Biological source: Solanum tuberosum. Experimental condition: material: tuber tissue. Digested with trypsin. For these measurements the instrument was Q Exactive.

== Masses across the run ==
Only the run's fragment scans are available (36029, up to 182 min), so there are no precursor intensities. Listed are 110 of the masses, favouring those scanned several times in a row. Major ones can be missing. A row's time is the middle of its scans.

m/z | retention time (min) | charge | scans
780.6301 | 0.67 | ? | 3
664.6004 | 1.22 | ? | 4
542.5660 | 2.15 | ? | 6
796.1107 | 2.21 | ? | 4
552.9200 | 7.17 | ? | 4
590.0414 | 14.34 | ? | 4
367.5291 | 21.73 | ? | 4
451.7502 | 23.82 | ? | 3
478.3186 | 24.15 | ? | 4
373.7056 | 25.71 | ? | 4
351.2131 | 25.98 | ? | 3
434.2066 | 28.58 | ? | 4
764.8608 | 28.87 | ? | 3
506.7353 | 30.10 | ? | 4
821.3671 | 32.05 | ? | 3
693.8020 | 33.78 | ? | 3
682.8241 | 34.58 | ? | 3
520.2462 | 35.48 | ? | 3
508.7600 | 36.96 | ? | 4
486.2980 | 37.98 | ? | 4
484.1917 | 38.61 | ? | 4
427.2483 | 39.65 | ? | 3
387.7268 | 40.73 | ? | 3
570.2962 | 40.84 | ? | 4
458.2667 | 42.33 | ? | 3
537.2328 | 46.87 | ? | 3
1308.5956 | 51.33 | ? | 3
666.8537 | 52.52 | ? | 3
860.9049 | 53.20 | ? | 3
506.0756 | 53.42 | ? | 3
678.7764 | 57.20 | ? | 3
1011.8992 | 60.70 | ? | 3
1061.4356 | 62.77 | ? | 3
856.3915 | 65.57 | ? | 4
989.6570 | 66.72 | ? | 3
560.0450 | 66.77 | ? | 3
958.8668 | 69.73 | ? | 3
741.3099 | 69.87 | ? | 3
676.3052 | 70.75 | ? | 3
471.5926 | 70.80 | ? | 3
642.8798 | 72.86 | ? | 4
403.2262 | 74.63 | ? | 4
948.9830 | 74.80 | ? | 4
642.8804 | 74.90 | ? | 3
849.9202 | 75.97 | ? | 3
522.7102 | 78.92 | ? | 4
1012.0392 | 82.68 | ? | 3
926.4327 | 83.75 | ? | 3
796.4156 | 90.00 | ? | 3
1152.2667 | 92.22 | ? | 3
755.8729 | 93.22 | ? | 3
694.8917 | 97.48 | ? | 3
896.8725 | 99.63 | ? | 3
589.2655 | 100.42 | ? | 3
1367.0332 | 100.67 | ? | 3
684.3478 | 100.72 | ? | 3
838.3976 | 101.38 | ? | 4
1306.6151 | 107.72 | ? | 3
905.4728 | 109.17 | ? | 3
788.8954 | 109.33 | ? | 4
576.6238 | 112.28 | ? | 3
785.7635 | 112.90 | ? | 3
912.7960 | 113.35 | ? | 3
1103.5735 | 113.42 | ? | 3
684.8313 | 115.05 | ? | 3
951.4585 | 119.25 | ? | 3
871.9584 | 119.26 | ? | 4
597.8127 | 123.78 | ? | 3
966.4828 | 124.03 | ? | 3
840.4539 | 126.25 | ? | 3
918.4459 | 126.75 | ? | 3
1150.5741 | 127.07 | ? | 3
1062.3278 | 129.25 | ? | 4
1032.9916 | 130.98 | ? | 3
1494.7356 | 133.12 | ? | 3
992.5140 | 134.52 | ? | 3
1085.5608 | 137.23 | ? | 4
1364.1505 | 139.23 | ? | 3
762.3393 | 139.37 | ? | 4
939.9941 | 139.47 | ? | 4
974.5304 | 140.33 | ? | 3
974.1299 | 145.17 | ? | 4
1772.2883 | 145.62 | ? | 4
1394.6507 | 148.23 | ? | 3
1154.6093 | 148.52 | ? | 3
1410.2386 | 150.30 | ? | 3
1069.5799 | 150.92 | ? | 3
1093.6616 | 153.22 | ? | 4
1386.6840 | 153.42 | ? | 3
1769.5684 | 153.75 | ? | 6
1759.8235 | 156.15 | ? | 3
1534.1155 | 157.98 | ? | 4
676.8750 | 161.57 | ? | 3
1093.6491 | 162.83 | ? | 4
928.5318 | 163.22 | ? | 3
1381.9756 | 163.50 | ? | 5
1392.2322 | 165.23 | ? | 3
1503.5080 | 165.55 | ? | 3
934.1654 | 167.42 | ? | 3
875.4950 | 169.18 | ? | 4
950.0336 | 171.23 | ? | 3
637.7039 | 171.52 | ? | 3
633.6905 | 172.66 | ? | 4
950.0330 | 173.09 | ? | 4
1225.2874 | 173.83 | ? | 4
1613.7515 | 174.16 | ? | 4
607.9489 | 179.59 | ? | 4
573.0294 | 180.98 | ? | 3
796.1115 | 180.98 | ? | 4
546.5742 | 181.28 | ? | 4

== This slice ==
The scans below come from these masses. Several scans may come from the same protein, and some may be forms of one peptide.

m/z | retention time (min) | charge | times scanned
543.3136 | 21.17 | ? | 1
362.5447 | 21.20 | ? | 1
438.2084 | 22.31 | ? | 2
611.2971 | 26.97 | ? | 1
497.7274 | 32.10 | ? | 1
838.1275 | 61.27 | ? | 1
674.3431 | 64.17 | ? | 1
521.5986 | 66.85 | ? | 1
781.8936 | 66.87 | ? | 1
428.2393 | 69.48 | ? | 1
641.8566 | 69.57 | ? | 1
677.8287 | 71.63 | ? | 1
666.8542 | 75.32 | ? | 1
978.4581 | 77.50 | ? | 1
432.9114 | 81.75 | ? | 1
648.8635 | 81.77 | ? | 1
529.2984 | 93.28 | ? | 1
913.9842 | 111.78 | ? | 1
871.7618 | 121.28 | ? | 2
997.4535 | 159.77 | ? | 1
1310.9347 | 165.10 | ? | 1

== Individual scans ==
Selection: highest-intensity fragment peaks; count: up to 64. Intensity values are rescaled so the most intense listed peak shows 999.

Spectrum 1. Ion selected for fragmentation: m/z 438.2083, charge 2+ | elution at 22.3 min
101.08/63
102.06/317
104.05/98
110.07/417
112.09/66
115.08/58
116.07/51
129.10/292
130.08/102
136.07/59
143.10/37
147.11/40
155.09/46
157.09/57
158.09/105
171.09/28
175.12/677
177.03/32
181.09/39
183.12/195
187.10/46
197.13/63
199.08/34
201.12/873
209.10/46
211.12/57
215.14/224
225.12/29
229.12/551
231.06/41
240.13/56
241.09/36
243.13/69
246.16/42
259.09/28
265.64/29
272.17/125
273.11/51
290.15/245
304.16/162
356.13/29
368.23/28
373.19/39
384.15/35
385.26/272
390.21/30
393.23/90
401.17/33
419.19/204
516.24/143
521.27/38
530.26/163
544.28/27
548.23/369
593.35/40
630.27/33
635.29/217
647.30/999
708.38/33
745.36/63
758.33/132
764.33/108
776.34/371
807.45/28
Possible sequences: {"VEVEEDR": 0.99}
Peak identities: 647.30 [y5], 201.12 [a2], 175.12 [y1], 229.12 [b2], 776.34 [y6], 548.23 [y4], 102.06 [imm E], 290.15 [y2], 419.19 [y3], 758.33 [y6-H2O], 112.09 [imm R-NH3], 630.27 [y5-NH3], 259.09 [int(EE)]

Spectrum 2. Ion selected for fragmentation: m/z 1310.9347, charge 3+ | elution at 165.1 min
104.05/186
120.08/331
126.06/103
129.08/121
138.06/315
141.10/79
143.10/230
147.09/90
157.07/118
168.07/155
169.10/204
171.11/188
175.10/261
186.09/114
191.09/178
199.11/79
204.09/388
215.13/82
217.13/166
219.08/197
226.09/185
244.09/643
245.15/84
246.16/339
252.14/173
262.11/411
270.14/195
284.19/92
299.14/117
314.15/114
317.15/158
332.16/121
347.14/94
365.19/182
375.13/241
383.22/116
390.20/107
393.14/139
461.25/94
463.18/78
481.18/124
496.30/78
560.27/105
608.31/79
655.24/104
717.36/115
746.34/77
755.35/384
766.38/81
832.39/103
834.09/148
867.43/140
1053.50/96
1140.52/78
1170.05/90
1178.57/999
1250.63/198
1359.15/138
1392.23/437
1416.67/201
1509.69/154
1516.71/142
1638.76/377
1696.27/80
Possible sequences: {"SSSMFDPFSIDVFDPFRELGFPGTNSGETSAFANTR": 0.90}
Peak identities: 1178.57 [y22 2+], 244.09 [b3-H2O], 262.11 [b3], 755.35 [y15 2+], 120.08 [imm F], 375.13 [b4-H2O], 1416.67 [y26 2+], 104.05 [imm M], 1509.69 [y15], 1516.71 [y28 2+], 867.43 [y8], 393.14 [b4], 1359.15 [y25 2+], 332.16 [int(PFS)], 314.15 [int(PFS-H2O)], 186.09 [int(AN)], 560.27 [int(PFSID)], 655.24 [b6], 1053.50 [y10], 461.25 [y4], 1170.05 [y22-NH3 2+], 766.38 [y7], 608.31 [y5], 1140.52 [y11], 746.34 [y15-H2O 2+]

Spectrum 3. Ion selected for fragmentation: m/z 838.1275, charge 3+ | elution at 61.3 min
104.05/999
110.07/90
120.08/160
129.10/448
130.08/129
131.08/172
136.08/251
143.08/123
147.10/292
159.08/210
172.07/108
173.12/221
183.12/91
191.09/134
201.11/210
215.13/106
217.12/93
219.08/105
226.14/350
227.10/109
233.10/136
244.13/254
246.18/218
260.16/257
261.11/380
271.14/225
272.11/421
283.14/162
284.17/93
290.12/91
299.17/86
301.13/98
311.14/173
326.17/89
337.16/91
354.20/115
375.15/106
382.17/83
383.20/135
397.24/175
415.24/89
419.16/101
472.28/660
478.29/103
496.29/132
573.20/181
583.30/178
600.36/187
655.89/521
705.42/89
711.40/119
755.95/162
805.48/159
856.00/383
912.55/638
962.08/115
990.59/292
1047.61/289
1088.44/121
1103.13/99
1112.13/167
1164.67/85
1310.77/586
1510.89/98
Possible sequences: {"ASMENGVLTVTVPKEEVKKPEVK": 0.99}
Peak identities: 104.05 [imm M], 472.28 [y4], 912.55 [y16 2+], 1310.77 [y11], 655.89 [y11 2+], 129.10 [y1-H2O], 856.00 [y15 2+], 990.59 [y18 2+], 1047.61 [y19 2+], 271.14 [int(NGV)], 246.18 [y2], 159.08 [b2], 573.20 [b6-NH3], 397.24 [int(VTVP)], 131.08 [a2], 1112.13 [y20 2+], 755.95 [y13 2+], 805.48 [y14 2+], 711.40 [int(PKEEVK)], 962.08 [y17 2+], 172.07 [int(NG)], 419.16 [b4], 1103.13 [y20-H2O 2+], 1510.89 [y13], 705.42 [y12 2+], 326.17 [int(PEV)]

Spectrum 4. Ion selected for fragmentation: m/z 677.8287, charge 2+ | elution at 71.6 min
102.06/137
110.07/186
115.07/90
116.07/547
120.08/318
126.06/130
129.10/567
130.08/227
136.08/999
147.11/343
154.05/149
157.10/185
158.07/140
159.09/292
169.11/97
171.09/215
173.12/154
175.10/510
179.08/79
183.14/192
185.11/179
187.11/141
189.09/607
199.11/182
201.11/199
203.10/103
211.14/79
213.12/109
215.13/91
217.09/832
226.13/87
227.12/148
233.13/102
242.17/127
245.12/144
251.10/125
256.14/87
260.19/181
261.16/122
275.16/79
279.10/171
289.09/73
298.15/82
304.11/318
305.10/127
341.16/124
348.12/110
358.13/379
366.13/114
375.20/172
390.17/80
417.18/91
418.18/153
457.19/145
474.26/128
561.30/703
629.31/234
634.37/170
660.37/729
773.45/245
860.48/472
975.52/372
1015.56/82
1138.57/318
Possible sequences: {"SEYDSLVSVAER": 0.99}
Peak identities: 136.08 [imm Y], 660.37 [y6], 561.30 [y5], 189.09 [a2], 860.48 [y8], 975.52 [y9], 1138.57 [y10], 773.45 [y7], 375.20 [y3], 102.06 [imm E], 474.26 [y4], 366.13 [int(YDS)]

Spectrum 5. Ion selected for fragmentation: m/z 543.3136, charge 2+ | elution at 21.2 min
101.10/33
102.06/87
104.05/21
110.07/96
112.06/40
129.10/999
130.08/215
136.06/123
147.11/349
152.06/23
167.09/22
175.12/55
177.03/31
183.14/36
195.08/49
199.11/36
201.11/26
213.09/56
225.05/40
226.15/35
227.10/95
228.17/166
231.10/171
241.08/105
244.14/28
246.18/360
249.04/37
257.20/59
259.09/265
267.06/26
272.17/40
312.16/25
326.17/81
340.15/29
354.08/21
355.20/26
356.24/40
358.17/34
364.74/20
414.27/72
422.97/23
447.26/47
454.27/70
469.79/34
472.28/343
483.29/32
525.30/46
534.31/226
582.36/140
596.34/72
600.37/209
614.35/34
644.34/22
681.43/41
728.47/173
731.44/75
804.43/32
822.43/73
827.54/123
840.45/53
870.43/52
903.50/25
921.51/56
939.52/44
Possible sequences: {"EEVKKPEVK": 0.99}
Peak identities: 129.10 [y1-H2O], 246.18 [y2], 147.11 [y1], 472.28 [y4], 259.09 [b2], 534.31 [precursor-H2O 2+], 600.37 [y5], 728.47 [y6], 231.10 [a2], 582.36 [y5-H2O], 827.54 [y7], 241.08 [b2-H2O], 227.10 [int(PE)], 326.17 [int(PEV)], 822.43 [b7-H2O], 414.27 [y7 2+], 596.34 [b5-H2O], 454.27 [y4-H2O], 257.20 [int(KK)], 921.51 [b8-H2O], 840.45 [b7], 939.52 [b8], 199.11 [int(PE-CO)], 469.79 [y8-H2O 2+], 614.35 [b5], 483.29 [int(KKPE)], 340.15 [b3-H2O], 355.20 [int(KPE)], 364.74 [y6 2+]

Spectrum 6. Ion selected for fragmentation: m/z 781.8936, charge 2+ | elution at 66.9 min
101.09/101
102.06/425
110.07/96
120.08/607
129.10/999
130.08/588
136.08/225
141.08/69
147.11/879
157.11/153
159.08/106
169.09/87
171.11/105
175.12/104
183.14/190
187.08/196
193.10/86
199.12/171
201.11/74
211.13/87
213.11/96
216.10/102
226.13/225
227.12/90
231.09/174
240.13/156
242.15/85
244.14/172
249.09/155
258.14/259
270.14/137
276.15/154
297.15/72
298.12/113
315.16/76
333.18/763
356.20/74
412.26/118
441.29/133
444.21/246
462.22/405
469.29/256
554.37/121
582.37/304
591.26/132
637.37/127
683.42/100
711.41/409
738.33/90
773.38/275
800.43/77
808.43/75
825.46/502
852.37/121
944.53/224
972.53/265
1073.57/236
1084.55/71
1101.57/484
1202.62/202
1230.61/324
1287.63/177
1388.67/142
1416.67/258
Possible sequences: {"RAAGILENFEEGEK": 0.99}
Peak identities: 129.10 [y1-H2O], 147.11 [y1], 333.18 [y3], 120.08 [imm F], 825.46 [b8], 1101.57 [b10], 102.06 [imm E], 711.41 [b7], 462.22 [y4], 1230.61 [b11], 582.37 [b6], 773.38 [precursor-NH3 2+], 972.53 [b9], 258.14 [y2-H2O], 1416.67 [b13], 469.29 [b5], 444.21 [y4-H2O], 1073.57 [a10], 944.53 [a9], 1202.62 [a11], 1287.63 [b12], 276.15 [y2], 1388.67 [y13-H2O], 441.29 [a5], 591.26 [y5], 852.37 [y7], 171.11 [int(GI)], 683.42 [a7], 738.33 [y6], 315.16 [y3-H2O], 808.43 [b8-NH3], 356.20 [b4], 1084.55 [b10-NH3]

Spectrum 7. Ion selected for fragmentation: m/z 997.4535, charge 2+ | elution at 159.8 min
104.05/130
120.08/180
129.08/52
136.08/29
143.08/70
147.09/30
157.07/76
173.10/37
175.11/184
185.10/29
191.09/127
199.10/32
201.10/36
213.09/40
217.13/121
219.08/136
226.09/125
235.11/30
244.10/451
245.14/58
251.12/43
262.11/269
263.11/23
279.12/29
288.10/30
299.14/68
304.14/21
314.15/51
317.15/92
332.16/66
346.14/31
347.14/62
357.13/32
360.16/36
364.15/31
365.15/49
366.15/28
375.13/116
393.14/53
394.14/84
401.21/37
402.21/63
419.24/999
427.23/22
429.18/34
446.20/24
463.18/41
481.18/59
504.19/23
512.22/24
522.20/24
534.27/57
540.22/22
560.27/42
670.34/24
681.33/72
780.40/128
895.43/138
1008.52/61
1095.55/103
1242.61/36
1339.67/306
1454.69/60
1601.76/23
Possible sequences: {"SSSMFDPFSIDVFDPFR": 0.99}
Peak identities: 419.24 [y3], 244.10 [b3-H2O], 1339.67 [y11], 262.11 [b3], 120.08 [imm F], 895.43 [y7], 219.08 [int(SM)], 104.05 [imm M], 780.40 [y6], 191.09 [int(SM-CO)], 375.13 [b4-H2O], 1095.55 [y9], 394.14 [int(MFD)], 681.33 [y5], 402.21 [y3-NH3], 1008.52 [y8], 1454.69 [y12], 481.18 [int(SMFD)], 534.27 [y4], 393.14 [b4], 365.15 [a4], 251.12 [int(MF-CO)], 560.27 [int(PFSID)], 1242.61 [y10], 360.16 [int(FDP)], 235.11 [int(FS)], 279.12 [int(MF)], 366.15 [int(SMF)], 670.34 [y11 2+], 522.20 [b5-H2O], 1601.76 [y13]

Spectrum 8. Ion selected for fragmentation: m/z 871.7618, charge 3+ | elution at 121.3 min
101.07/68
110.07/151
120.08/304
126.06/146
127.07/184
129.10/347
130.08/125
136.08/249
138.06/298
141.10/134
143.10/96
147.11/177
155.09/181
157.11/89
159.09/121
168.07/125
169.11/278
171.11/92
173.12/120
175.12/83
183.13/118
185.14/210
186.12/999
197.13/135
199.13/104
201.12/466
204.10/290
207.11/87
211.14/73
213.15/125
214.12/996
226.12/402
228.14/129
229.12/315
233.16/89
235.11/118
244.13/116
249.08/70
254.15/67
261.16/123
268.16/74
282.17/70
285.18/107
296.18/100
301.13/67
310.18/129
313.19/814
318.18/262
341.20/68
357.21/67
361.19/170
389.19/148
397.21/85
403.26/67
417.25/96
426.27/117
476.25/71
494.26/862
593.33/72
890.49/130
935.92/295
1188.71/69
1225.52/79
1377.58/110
Possible sequences: {"NVVIFGLPGAYTGVC(mmts)SMQHVPSYK": 0.90}
Peak identities: 186.12 [a2], 214.12 [b2], 494.26 [y4], 313.19 [b3], 226.12 [int(PGA)], 120.08 [imm F], 935.92 [y17 2+], 318.18 [int(IFG)], 136.08 [imm Y], 110.07 [imm H], 310.18 [y2], 235.11 [int(AY)], 426.27 [b4], 417.25 [int(VIFG)], 171.11 [int(GL)], 207.11 [int(AY-CO)], 397.21 [y3], 1225.52 [y10], 593.33 [y5], 476.25 [y4-H2O]

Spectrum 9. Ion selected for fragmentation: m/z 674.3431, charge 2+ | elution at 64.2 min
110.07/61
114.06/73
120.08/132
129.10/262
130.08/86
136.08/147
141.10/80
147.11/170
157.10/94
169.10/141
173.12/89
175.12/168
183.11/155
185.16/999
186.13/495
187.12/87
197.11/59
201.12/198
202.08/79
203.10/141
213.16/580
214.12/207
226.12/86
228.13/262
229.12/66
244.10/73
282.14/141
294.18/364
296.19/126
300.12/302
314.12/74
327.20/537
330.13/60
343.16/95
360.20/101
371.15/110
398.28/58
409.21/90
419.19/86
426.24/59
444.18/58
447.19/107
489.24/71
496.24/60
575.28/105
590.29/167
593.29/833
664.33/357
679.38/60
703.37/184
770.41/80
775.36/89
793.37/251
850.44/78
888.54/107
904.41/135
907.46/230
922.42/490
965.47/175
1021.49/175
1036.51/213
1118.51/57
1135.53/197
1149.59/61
Possible sequences: {"VLNVEEAPSDFK": 0.99}
Peak identities: 593.29 [y5], 213.16 [b2], 327.20 [b3], 922.42 [y8], 294.18 [y2], 664.33 [y6], 300.12 [int(PSD)], 228.13 [int(LN)], 793.37 [y7], 214.12 [int(NV)], 1135.53 [y10], 1021.49 [y9], 147.11 [y1], 904.41 [y8-H2O], 120.08 [imm F], 447.19 [int(PSDF)], 575.28 [y5-H2O], 343.16 [int(NVE)], 409.21 [y3], 775.36 [y7-H2O], 229.12 [int(VE)], 330.13 [int(EEA)], 496.24 [y4], 1118.51 [y10-NH3]

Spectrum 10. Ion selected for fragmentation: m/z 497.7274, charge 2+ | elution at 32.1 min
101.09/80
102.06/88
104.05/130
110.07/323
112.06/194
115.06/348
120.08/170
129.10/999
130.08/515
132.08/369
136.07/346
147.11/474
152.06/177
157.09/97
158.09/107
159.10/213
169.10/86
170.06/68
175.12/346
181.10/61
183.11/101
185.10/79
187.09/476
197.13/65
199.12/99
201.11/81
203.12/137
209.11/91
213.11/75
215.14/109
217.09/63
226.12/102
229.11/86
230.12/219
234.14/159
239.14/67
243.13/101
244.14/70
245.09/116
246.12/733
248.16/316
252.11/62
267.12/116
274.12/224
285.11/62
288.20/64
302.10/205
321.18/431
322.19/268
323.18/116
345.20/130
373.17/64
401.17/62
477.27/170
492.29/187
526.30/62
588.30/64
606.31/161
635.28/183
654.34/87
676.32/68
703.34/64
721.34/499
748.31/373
Possible sequences: {"SWDEGVSSK": 0.99}
Peak identities: 129.10 [y1-H2O], 246.12 [a2], 721.34 [y7], 147.11 [y1], 321.18 [y3], 274.12 [b2], 477.27 [y5], 606.31 [y6], 234.14 [y2], 239.14 [y5 2+], 373.17 [int(EGVS)], 588.30 [y6-H2O]

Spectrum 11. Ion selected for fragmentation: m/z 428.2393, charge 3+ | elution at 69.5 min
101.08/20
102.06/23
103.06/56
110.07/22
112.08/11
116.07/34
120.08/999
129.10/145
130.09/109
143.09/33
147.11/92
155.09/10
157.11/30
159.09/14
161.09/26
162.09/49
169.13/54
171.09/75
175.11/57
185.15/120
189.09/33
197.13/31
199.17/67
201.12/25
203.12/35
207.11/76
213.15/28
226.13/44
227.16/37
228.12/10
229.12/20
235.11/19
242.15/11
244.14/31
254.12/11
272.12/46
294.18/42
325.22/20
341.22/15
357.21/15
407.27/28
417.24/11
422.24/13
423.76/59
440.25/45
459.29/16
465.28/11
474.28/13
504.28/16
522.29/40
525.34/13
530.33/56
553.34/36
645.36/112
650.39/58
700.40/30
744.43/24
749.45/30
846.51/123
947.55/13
Possible sequences: {"FSTTPVKDIFK": 0.99}
Peak identities: 120.08 [imm F], 129.10 [y1-H2O], 846.51 [y7], 130.09 [y1-NH3], 147.11 [y1], 207.11 [a2], 423.76 [y7 2+], 650.39 [y5], 169.13 [int(PV-CO)], 440.25 [int(PVKD)], 294.18 [y2], 522.29 [y4], 553.34 [int(PVKDI)], 197.13 [int(PV)], 749.45 [y6], 700.40 [int(PVKDIF)], 407.27 [y3], 229.12 [int(DI)], 235.11 [b2], 504.28 [y4-H2O], 357.21 [int(KDI)], 422.24 [precursor-H2O 3+], 474.28 [y8 2+], 947.55 [y8], 465.28 [y8-H2O 2+]

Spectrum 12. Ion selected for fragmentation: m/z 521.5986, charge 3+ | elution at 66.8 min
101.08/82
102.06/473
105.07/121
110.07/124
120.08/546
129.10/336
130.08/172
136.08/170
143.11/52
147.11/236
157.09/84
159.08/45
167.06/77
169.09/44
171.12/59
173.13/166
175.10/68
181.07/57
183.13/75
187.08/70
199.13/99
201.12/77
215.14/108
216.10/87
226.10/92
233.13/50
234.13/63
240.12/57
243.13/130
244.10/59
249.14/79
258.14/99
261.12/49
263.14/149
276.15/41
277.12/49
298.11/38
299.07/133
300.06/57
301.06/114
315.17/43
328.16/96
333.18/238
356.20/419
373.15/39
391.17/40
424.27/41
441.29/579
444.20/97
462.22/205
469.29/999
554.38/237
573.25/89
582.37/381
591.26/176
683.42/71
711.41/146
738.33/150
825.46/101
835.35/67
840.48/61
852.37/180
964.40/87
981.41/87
The same neutral mass as scan 6, in a different charge state and at about the same time. The peaks in common include that scan's b7, b8, y1, y3, y4, y5, y6 and y7.
Possible sequences: {"RAAGILENFEEGEK": 0.99}
Peak identities: 469.29 [b5], 441.29 [a5], 120.08 [imm F], 102.06 [imm E], 356.20 [b4], 582.37 [b6], 333.18 [y3], 554.38 [a6], 147.11 [y1], 462.22 [y4], 852.37 [y7], 591.26 [y5], 738.33 [y6], 711.41 [b7], 243.13 [int(LE)], 825.46 [b8], 258.14 [y2-H2O], 444.20 [y4-H2O], 573.25 [y5-H2O], 981.41 [y8], 964.40 [y8-NH3], 683.42 [a7], 835.35 [y7-NH3], 277.12 [int(FE)]

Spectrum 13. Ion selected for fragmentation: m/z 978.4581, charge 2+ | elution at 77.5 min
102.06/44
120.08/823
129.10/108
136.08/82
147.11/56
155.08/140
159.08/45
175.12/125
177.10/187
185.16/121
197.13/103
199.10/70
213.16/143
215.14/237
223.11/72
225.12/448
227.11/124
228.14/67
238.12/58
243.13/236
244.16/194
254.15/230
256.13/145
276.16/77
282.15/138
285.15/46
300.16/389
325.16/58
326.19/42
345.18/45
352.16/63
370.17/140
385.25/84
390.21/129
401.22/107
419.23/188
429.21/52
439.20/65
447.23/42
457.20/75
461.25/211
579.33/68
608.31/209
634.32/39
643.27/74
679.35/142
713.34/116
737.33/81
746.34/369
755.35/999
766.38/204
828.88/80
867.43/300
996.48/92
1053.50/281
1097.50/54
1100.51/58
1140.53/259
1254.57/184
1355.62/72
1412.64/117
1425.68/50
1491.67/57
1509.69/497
Against scan 2, the neutral mass is about 1974.88 Da lighter. The peaks in common include scan 2's y4, y5, y7, y8, y10, y11, y15 and y15 2+.
Possible sequences: {"ELGFPGTNSGETSAFANTR": 0.99}
Peak identities: 755.35 [y15 2+], 120.08 [imm F], 1509.69 [y15], 225.12 [b2-H2O], 300.16 [b3], 746.34 [y15-H2O 2+], 867.43 [y8], 1053.50 [y10], 1140.53 [y11], 215.14 [a2], 243.13 [b2], 461.25 [y4], 608.31 [y5], 766.38 [y7], 419.23 [a4], 1254.57 [y12], 256.13 [int(PGT)], 679.35 [y6], 155.08 [int(PG)], 370.17 [int(PGTN)], 282.15 [b3-H2O], 390.21 [y3], 175.12 [y1], 1412.64 [y14], 996.48 [y9], 828.88 [y16 2+], 457.20 [int(PGTNS)], 1355.62 [y13], 238.12 [int(PGT-H2O)], 1491.67 [y15-H2O], 429.21 [b4-H2O], 102.06 [a1], 447.23 [b4]

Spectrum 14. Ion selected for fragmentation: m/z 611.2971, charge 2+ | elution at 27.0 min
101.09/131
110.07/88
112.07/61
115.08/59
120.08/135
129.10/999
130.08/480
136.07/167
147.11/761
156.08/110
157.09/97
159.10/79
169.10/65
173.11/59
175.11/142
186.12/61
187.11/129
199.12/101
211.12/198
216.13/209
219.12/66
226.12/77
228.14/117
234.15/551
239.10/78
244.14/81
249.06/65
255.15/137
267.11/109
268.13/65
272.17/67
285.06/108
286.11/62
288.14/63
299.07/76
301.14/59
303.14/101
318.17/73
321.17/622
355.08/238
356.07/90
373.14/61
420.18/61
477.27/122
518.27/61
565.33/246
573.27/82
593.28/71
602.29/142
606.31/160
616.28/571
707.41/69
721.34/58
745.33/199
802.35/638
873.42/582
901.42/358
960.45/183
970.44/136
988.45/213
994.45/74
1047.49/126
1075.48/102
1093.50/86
Against scan 10, this peptide measures about 227.14 Da heavier. Shared peaks include that scan's y1, y2, y3, y5, y6 and y7.
Possible sequences: {"ARSWDEGVSSK": 0.99}
Peak identities: 129.10 [y1-H2O], 147.11 [y1], 802.35 [b7], 321.17 [y3], 873.42 [a8], 616.28 [b5], 234.15 [y2], 901.42 [b8], 988.45 [b9], 216.13 [y2-H2O], 745.33 [b6], 211.12 [b2-NH3], 960.45 [a9], 606.31 [y6], 602.29 [precursor-H2O 2+], 970.44 [b9-H2O], 1047.49 [a10], 477.27 [y5], 1075.48 [b10], 244.14 [int(RS)], 994.45 [y9], 721.34 [y7]

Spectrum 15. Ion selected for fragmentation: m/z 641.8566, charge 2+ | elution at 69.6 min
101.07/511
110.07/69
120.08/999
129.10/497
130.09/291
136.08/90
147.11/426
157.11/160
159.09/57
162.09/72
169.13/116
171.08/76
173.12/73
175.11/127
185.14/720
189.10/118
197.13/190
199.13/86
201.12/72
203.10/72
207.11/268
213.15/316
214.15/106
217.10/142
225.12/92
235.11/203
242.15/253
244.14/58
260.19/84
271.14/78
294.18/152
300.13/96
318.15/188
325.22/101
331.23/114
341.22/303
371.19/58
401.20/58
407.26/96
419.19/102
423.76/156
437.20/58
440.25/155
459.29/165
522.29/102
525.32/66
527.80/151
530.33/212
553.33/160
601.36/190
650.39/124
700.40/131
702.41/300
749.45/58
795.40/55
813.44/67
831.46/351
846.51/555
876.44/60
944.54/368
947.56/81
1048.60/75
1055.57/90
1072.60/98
Same neutral mass as scan 11, at another charge and at about the same time. The peaks in common include that scan's y2, y3, y4, y5, y6, y7, y7 2+ and y8.
Possible sequences: {"FSTTPVKDIFK": 0.99}
Peak identities: 120.08 [imm F], 846.51 [y7], 147.11 [y1], 130.09 [y1-NH3], 207.11 [a2], 235.11 [b2], 318.15 [b3-H2O], 423.76 [y7 2+], 440.25 [int(PVKD)], 294.18 [y2], 217.10 [b2-H2O], 700.40 [int(PVKDIF)], 650.39 [y5], 419.19 [b4-H2O], 522.29 [y4], 407.26 [y3], 947.56 [y8], 1048.60 [y9], 876.44 [b8], 437.20 [b4], 749.45 [y6]

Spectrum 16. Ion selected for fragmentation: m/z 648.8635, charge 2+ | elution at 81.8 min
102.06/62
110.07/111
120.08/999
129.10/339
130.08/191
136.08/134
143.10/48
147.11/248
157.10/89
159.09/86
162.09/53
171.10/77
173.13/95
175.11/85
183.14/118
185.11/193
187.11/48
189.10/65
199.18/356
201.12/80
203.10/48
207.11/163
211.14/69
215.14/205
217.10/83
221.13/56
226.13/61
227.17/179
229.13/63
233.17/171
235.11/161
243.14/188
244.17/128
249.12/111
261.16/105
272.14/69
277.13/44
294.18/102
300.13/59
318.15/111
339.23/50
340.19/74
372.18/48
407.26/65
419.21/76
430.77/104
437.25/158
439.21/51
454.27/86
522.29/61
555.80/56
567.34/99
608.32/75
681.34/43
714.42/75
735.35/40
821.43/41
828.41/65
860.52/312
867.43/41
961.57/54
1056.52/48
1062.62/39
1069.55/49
Possible sequences: {"FSTTPIKDIFK": 0.99}
Peak identities: 120.08 [imm F], 129.10 [y1-H2O], 860.52 [y7], 147.11 [y1], 207.11 [a2], 318.15 [b3-H2O], 430.77 [y7 2+], 294.18 [y2], 454.27 [int(PIKD)], 217.10 [b2-H2O], 714.42 [int(PIKDIF)], 407.26 [y3], 522.29 [y4], 961.57 [y8], 1062.62 [y9]

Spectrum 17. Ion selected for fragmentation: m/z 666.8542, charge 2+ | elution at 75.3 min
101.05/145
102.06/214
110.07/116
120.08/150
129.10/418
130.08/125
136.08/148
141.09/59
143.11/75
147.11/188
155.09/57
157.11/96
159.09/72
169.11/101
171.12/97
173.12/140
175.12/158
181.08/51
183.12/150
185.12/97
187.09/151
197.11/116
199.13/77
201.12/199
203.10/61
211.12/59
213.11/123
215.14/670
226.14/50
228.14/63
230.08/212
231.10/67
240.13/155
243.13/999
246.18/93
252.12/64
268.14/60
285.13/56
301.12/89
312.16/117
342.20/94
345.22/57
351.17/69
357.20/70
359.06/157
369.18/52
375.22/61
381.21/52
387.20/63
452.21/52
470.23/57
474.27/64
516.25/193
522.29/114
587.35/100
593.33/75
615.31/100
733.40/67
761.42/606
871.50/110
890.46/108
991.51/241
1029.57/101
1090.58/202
Possible sequences: {"IEVTEPAAFEVK": 0.99}
Peak identities: 243.13 [b2], 215.14 [a2], 761.42 [y7], 129.10 [y1-H2O], 991.51 [y9], 102.06 [imm E], 1090.58 [y10], 516.25 [int(PAAFE)], 147.11 [y1], 240.13 [int(PAA)], 120.08 [imm F], 522.29 [y4], 890.46 [y8], 615.31 [int(PAAFEV)], 342.20 [b3], 246.18 [y2], 593.33 [y5], 387.20 [int(PAAF)], 375.22 [y3], 381.21 [y7 2+], 369.18 [int(EPAA)]

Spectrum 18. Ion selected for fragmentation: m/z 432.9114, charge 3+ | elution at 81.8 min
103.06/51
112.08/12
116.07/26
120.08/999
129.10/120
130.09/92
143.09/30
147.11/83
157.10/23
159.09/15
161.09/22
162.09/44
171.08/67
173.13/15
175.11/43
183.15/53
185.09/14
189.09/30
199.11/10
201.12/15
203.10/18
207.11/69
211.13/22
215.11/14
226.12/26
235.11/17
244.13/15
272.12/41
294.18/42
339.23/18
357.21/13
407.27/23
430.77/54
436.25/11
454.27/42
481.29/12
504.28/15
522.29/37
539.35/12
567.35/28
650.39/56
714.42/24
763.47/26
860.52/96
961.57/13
The same neutral mass as scan 16, at another charge and at about the same time. Recurring here: scan 16's y1, y2, y3, y4, y7, y7 2+ and y8.
Possible sequences: {"FSTTPIKDIFK": 0.99}
Peak identities: 120.08 [imm F], 129.10 [y1-H2O], 860.52 [y7], 130.09 [y1-NH3], 147.11 [y1], 207.11 [a2], 650.39 [y5], 430.77 [y7 2+], 294.18 [y2], 454.27 [int(PIKD)], 522.29 [y4], 567.35 [int(PIKDI)], 763.47 [y6], 714.42 [int(PIKDIF)], 407.27 [y3], 203.10 [int(TT)], 235.11 [b2], 504.28 [y4-H2O], 244.13 [int(KD)], 961.57 [y8], 357.21 [int(IKD)], 481.29 [y8 2+]

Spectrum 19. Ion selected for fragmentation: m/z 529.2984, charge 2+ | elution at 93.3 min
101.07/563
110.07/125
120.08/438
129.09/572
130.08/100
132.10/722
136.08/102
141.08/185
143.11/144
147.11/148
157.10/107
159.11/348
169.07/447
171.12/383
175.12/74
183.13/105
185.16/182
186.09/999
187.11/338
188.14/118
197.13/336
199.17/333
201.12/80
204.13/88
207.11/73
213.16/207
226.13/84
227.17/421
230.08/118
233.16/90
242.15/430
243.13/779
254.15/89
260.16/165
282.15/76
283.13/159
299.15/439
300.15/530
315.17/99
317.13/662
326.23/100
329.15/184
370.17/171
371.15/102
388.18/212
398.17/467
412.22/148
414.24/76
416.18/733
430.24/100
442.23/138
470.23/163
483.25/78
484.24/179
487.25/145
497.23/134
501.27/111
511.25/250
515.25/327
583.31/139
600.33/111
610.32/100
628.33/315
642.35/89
Possible sequences: {"VSGGDVILGQI": 0.95}
Peak identities: 243.13 [y2-NH3], 416.18 [b5], 132.10 [y1], 101.07 [imm Q], 300.15 [y3-NH3], 398.17 [b5-H2O], 242.15 [y2-H2O], 159.11 [a2], 187.11 [b2], 515.25 [b6], 628.33 [b7], 388.18 [a5], 329.15 [int(GGDV)], 260.16 [y2], 487.25 [a6], 497.23 [b6-H2O], 610.32 [b7-H2O]

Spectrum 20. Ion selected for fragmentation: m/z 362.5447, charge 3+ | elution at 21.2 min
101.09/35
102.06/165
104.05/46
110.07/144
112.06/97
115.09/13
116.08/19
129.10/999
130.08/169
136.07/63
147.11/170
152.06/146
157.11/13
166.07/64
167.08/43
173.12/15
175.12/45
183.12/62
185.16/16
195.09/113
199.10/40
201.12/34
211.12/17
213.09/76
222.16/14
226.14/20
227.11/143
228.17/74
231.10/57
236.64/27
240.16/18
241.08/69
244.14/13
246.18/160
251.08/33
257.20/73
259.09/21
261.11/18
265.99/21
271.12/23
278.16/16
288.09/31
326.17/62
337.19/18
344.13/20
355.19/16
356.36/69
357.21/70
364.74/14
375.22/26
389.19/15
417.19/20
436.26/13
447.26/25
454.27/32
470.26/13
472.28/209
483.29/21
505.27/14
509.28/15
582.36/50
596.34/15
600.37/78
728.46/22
Same neutral mass as scan 5, at another charge and at about the same time. The peaks in common include scan 5's y1, y2, y4, y5, y6 and y6 2+.
Possible sequences: {"EEVKKPEVK": 0.99}
Peak identities: 129.10 [y1-H2O], 472.28 [y4], 147.11 [y1], 246.18 [y2], 600.37 [y5], 357.21 [y3-H2O], 241.08 [b2-H2O], 326.17 [int(PEV)], 231.10 [a2], 582.36 [y5-H2O], 454.27 [y4-H2O], 236.64 [y4 2+], 375.22 [y3], 728.46 [y6], 483.29 [int(KKPE)], 596.34 [b5-H2O], 364.74 [y6 2+], 470.26 [b8 2+]

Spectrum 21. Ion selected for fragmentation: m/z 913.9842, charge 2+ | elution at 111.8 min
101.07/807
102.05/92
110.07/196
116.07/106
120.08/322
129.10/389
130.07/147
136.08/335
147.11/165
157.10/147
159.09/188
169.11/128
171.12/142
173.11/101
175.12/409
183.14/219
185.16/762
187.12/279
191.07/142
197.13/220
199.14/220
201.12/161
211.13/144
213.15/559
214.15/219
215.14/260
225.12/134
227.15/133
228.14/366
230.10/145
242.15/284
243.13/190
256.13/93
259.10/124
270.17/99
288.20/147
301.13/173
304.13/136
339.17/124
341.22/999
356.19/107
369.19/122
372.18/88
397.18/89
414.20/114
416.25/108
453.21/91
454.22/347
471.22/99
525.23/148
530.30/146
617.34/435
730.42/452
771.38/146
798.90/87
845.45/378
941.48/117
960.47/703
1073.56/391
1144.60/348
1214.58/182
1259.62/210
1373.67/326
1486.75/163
Possible sequences: {"IVQLNDAIDDISNQLR": 0.99}
Peak identities: 341.22 [b3], 101.07 [imm Q], 960.47 [y8], 730.42 [y6], 617.34 [y5], 175.12 [y1], 1073.56 [y9], 845.45 [y7], 1144.60 [y10], 1373.67 [y12], 1259.62 [y11], 1486.75 [y13], 530.30 [y4], 414.20 [int(LNDA)], 356.19 [int(QLN)], 471.22 [int(QLND)], 798.90 [y14-H2O 2+]

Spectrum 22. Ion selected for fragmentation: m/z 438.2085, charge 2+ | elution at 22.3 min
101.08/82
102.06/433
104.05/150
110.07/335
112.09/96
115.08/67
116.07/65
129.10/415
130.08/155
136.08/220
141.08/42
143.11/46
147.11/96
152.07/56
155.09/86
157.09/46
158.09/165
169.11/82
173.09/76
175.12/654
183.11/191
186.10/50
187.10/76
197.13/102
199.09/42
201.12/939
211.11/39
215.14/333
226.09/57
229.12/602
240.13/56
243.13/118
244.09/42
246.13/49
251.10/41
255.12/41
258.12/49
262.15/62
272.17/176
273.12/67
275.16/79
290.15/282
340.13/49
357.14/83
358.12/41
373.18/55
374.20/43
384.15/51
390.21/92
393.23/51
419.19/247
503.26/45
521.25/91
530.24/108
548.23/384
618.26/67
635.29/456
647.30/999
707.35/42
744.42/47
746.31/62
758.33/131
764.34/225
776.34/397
The same precursor as scan 1 and at about the same time. The peaks in common include that scan's b2, y1, y2, y3, y4, y5 and y6.
Possible sequences: {"VEVEEDR": 0.99}
Peak identities: 647.30 [y5], 201.12 [a2], 175.12 [y1], 229.12 [b2], 102.06 [imm E], 776.34 [y6], 548.23 [y4], 290.15 [y2], 419.19 [y3], 758.33 [y6-H2O], 112.09 [imm R-NH3], 273.12 [y2-NH3], 211.11 [b2-H2O]

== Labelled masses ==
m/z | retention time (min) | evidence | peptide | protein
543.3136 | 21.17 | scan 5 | EEVKKPEVK | HSP17.6
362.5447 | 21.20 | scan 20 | EEVKKPEVK | HSP17.6
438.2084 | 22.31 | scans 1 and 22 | VEVEEDR | HSP17.6
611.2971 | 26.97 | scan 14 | ARSWDEGVSSK | Glutaredoxin-dependent peroxiredoxin (A0ABQ7WMZ5)
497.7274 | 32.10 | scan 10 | SWDEGVSSK | Glutaredoxin-dependent peroxiredoxin (A0ABQ7WMZ5)
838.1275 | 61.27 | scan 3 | ASMENGVLTVTVPKEEVKKPEVK | HSP17.6
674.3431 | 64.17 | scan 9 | VLNVEEAPSDFK | Glutaredoxin-dependent peroxiredoxin (A0ABQ7WMZ5)
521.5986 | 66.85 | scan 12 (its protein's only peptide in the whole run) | RAAGILENFEEGEK | B12D protein (A0ABQ7VEW5) (rests on one peptide)
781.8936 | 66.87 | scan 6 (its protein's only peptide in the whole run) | RAAGILENFEEGEK | B12D protein (A0ABQ7VEW5) (rests on one peptide)
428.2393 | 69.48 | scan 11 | FSTTPVKDIFK | a variant or close relative of Glutaredoxin-dependent peroxiredoxin (A0ABQ7WMZ5)
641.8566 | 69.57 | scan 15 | FSTTPVKDIFK | a variant or close relative of Glutaredoxin-dependent peroxiredoxin (A0ABQ7WMZ5)
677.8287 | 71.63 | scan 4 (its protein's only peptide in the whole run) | SEYDSLVSVAER | Maternal effect embryo arrest 9 (A0ABQ7WR94) (rests on one peptide)
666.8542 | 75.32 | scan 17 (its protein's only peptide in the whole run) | IEVTEPAAFEVK | Single-stranded DNA binding protein Ssb-like OB fold domain-containing protein (M1BWX3) (rests on one peptide)
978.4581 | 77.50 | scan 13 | ELGFPGTNSGETSAFANTR | HSP17.6
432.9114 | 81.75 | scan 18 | FSTTPIKDIFK | Glutaredoxin-dependent peroxiredoxin (A0ABQ7WMZ5)
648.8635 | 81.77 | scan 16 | FSTTPIKDIFK | Glutaredoxin-dependent peroxiredoxin (A0ABQ7WMZ5)
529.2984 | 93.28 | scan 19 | VSGGDVILGQI | Glutaredoxin-dependent peroxiredoxin (A0ABQ7WMZ5)
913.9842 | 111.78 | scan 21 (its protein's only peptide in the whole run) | IVQLNDAIDDISNQLR | Glyceraldehyde 3-phosphate dehydrogenase NAD(P) binding domain-containing protein (A0ABQ7W528) (rests on one peptide)
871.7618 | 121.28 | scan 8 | NVVIFGLPGAYTGVC(mmts)SMQHVPSYK | Glutaredoxin-dependent peroxiredoxin (A0ABQ7WMZ5)
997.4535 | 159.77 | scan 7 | SSSMFDPFSIDVFDPFR | HSP17.6
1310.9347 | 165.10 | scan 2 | SSSMFDPFSIDVFDPFRELGFPGTNSGETSAFANTR | HSP17.6

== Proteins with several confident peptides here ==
- Scans 1, 2, 3, 5, 7, 13, 20 and 22: 6 peptides of 17.6 kDa class 1 small heat shock protein (HSP17.6, W5XNJ3). These scans cover residues 13-48, 74-80 and 126-148 of its 154 residues.
- Scans 8, 9, 10, 11, 14, 15, 16, 18 and 19: 7 peptides of Glutaredoxin-dependent peroxiredoxin (KY290_001725, A0ABQ7WMZ5) or of its close relatives.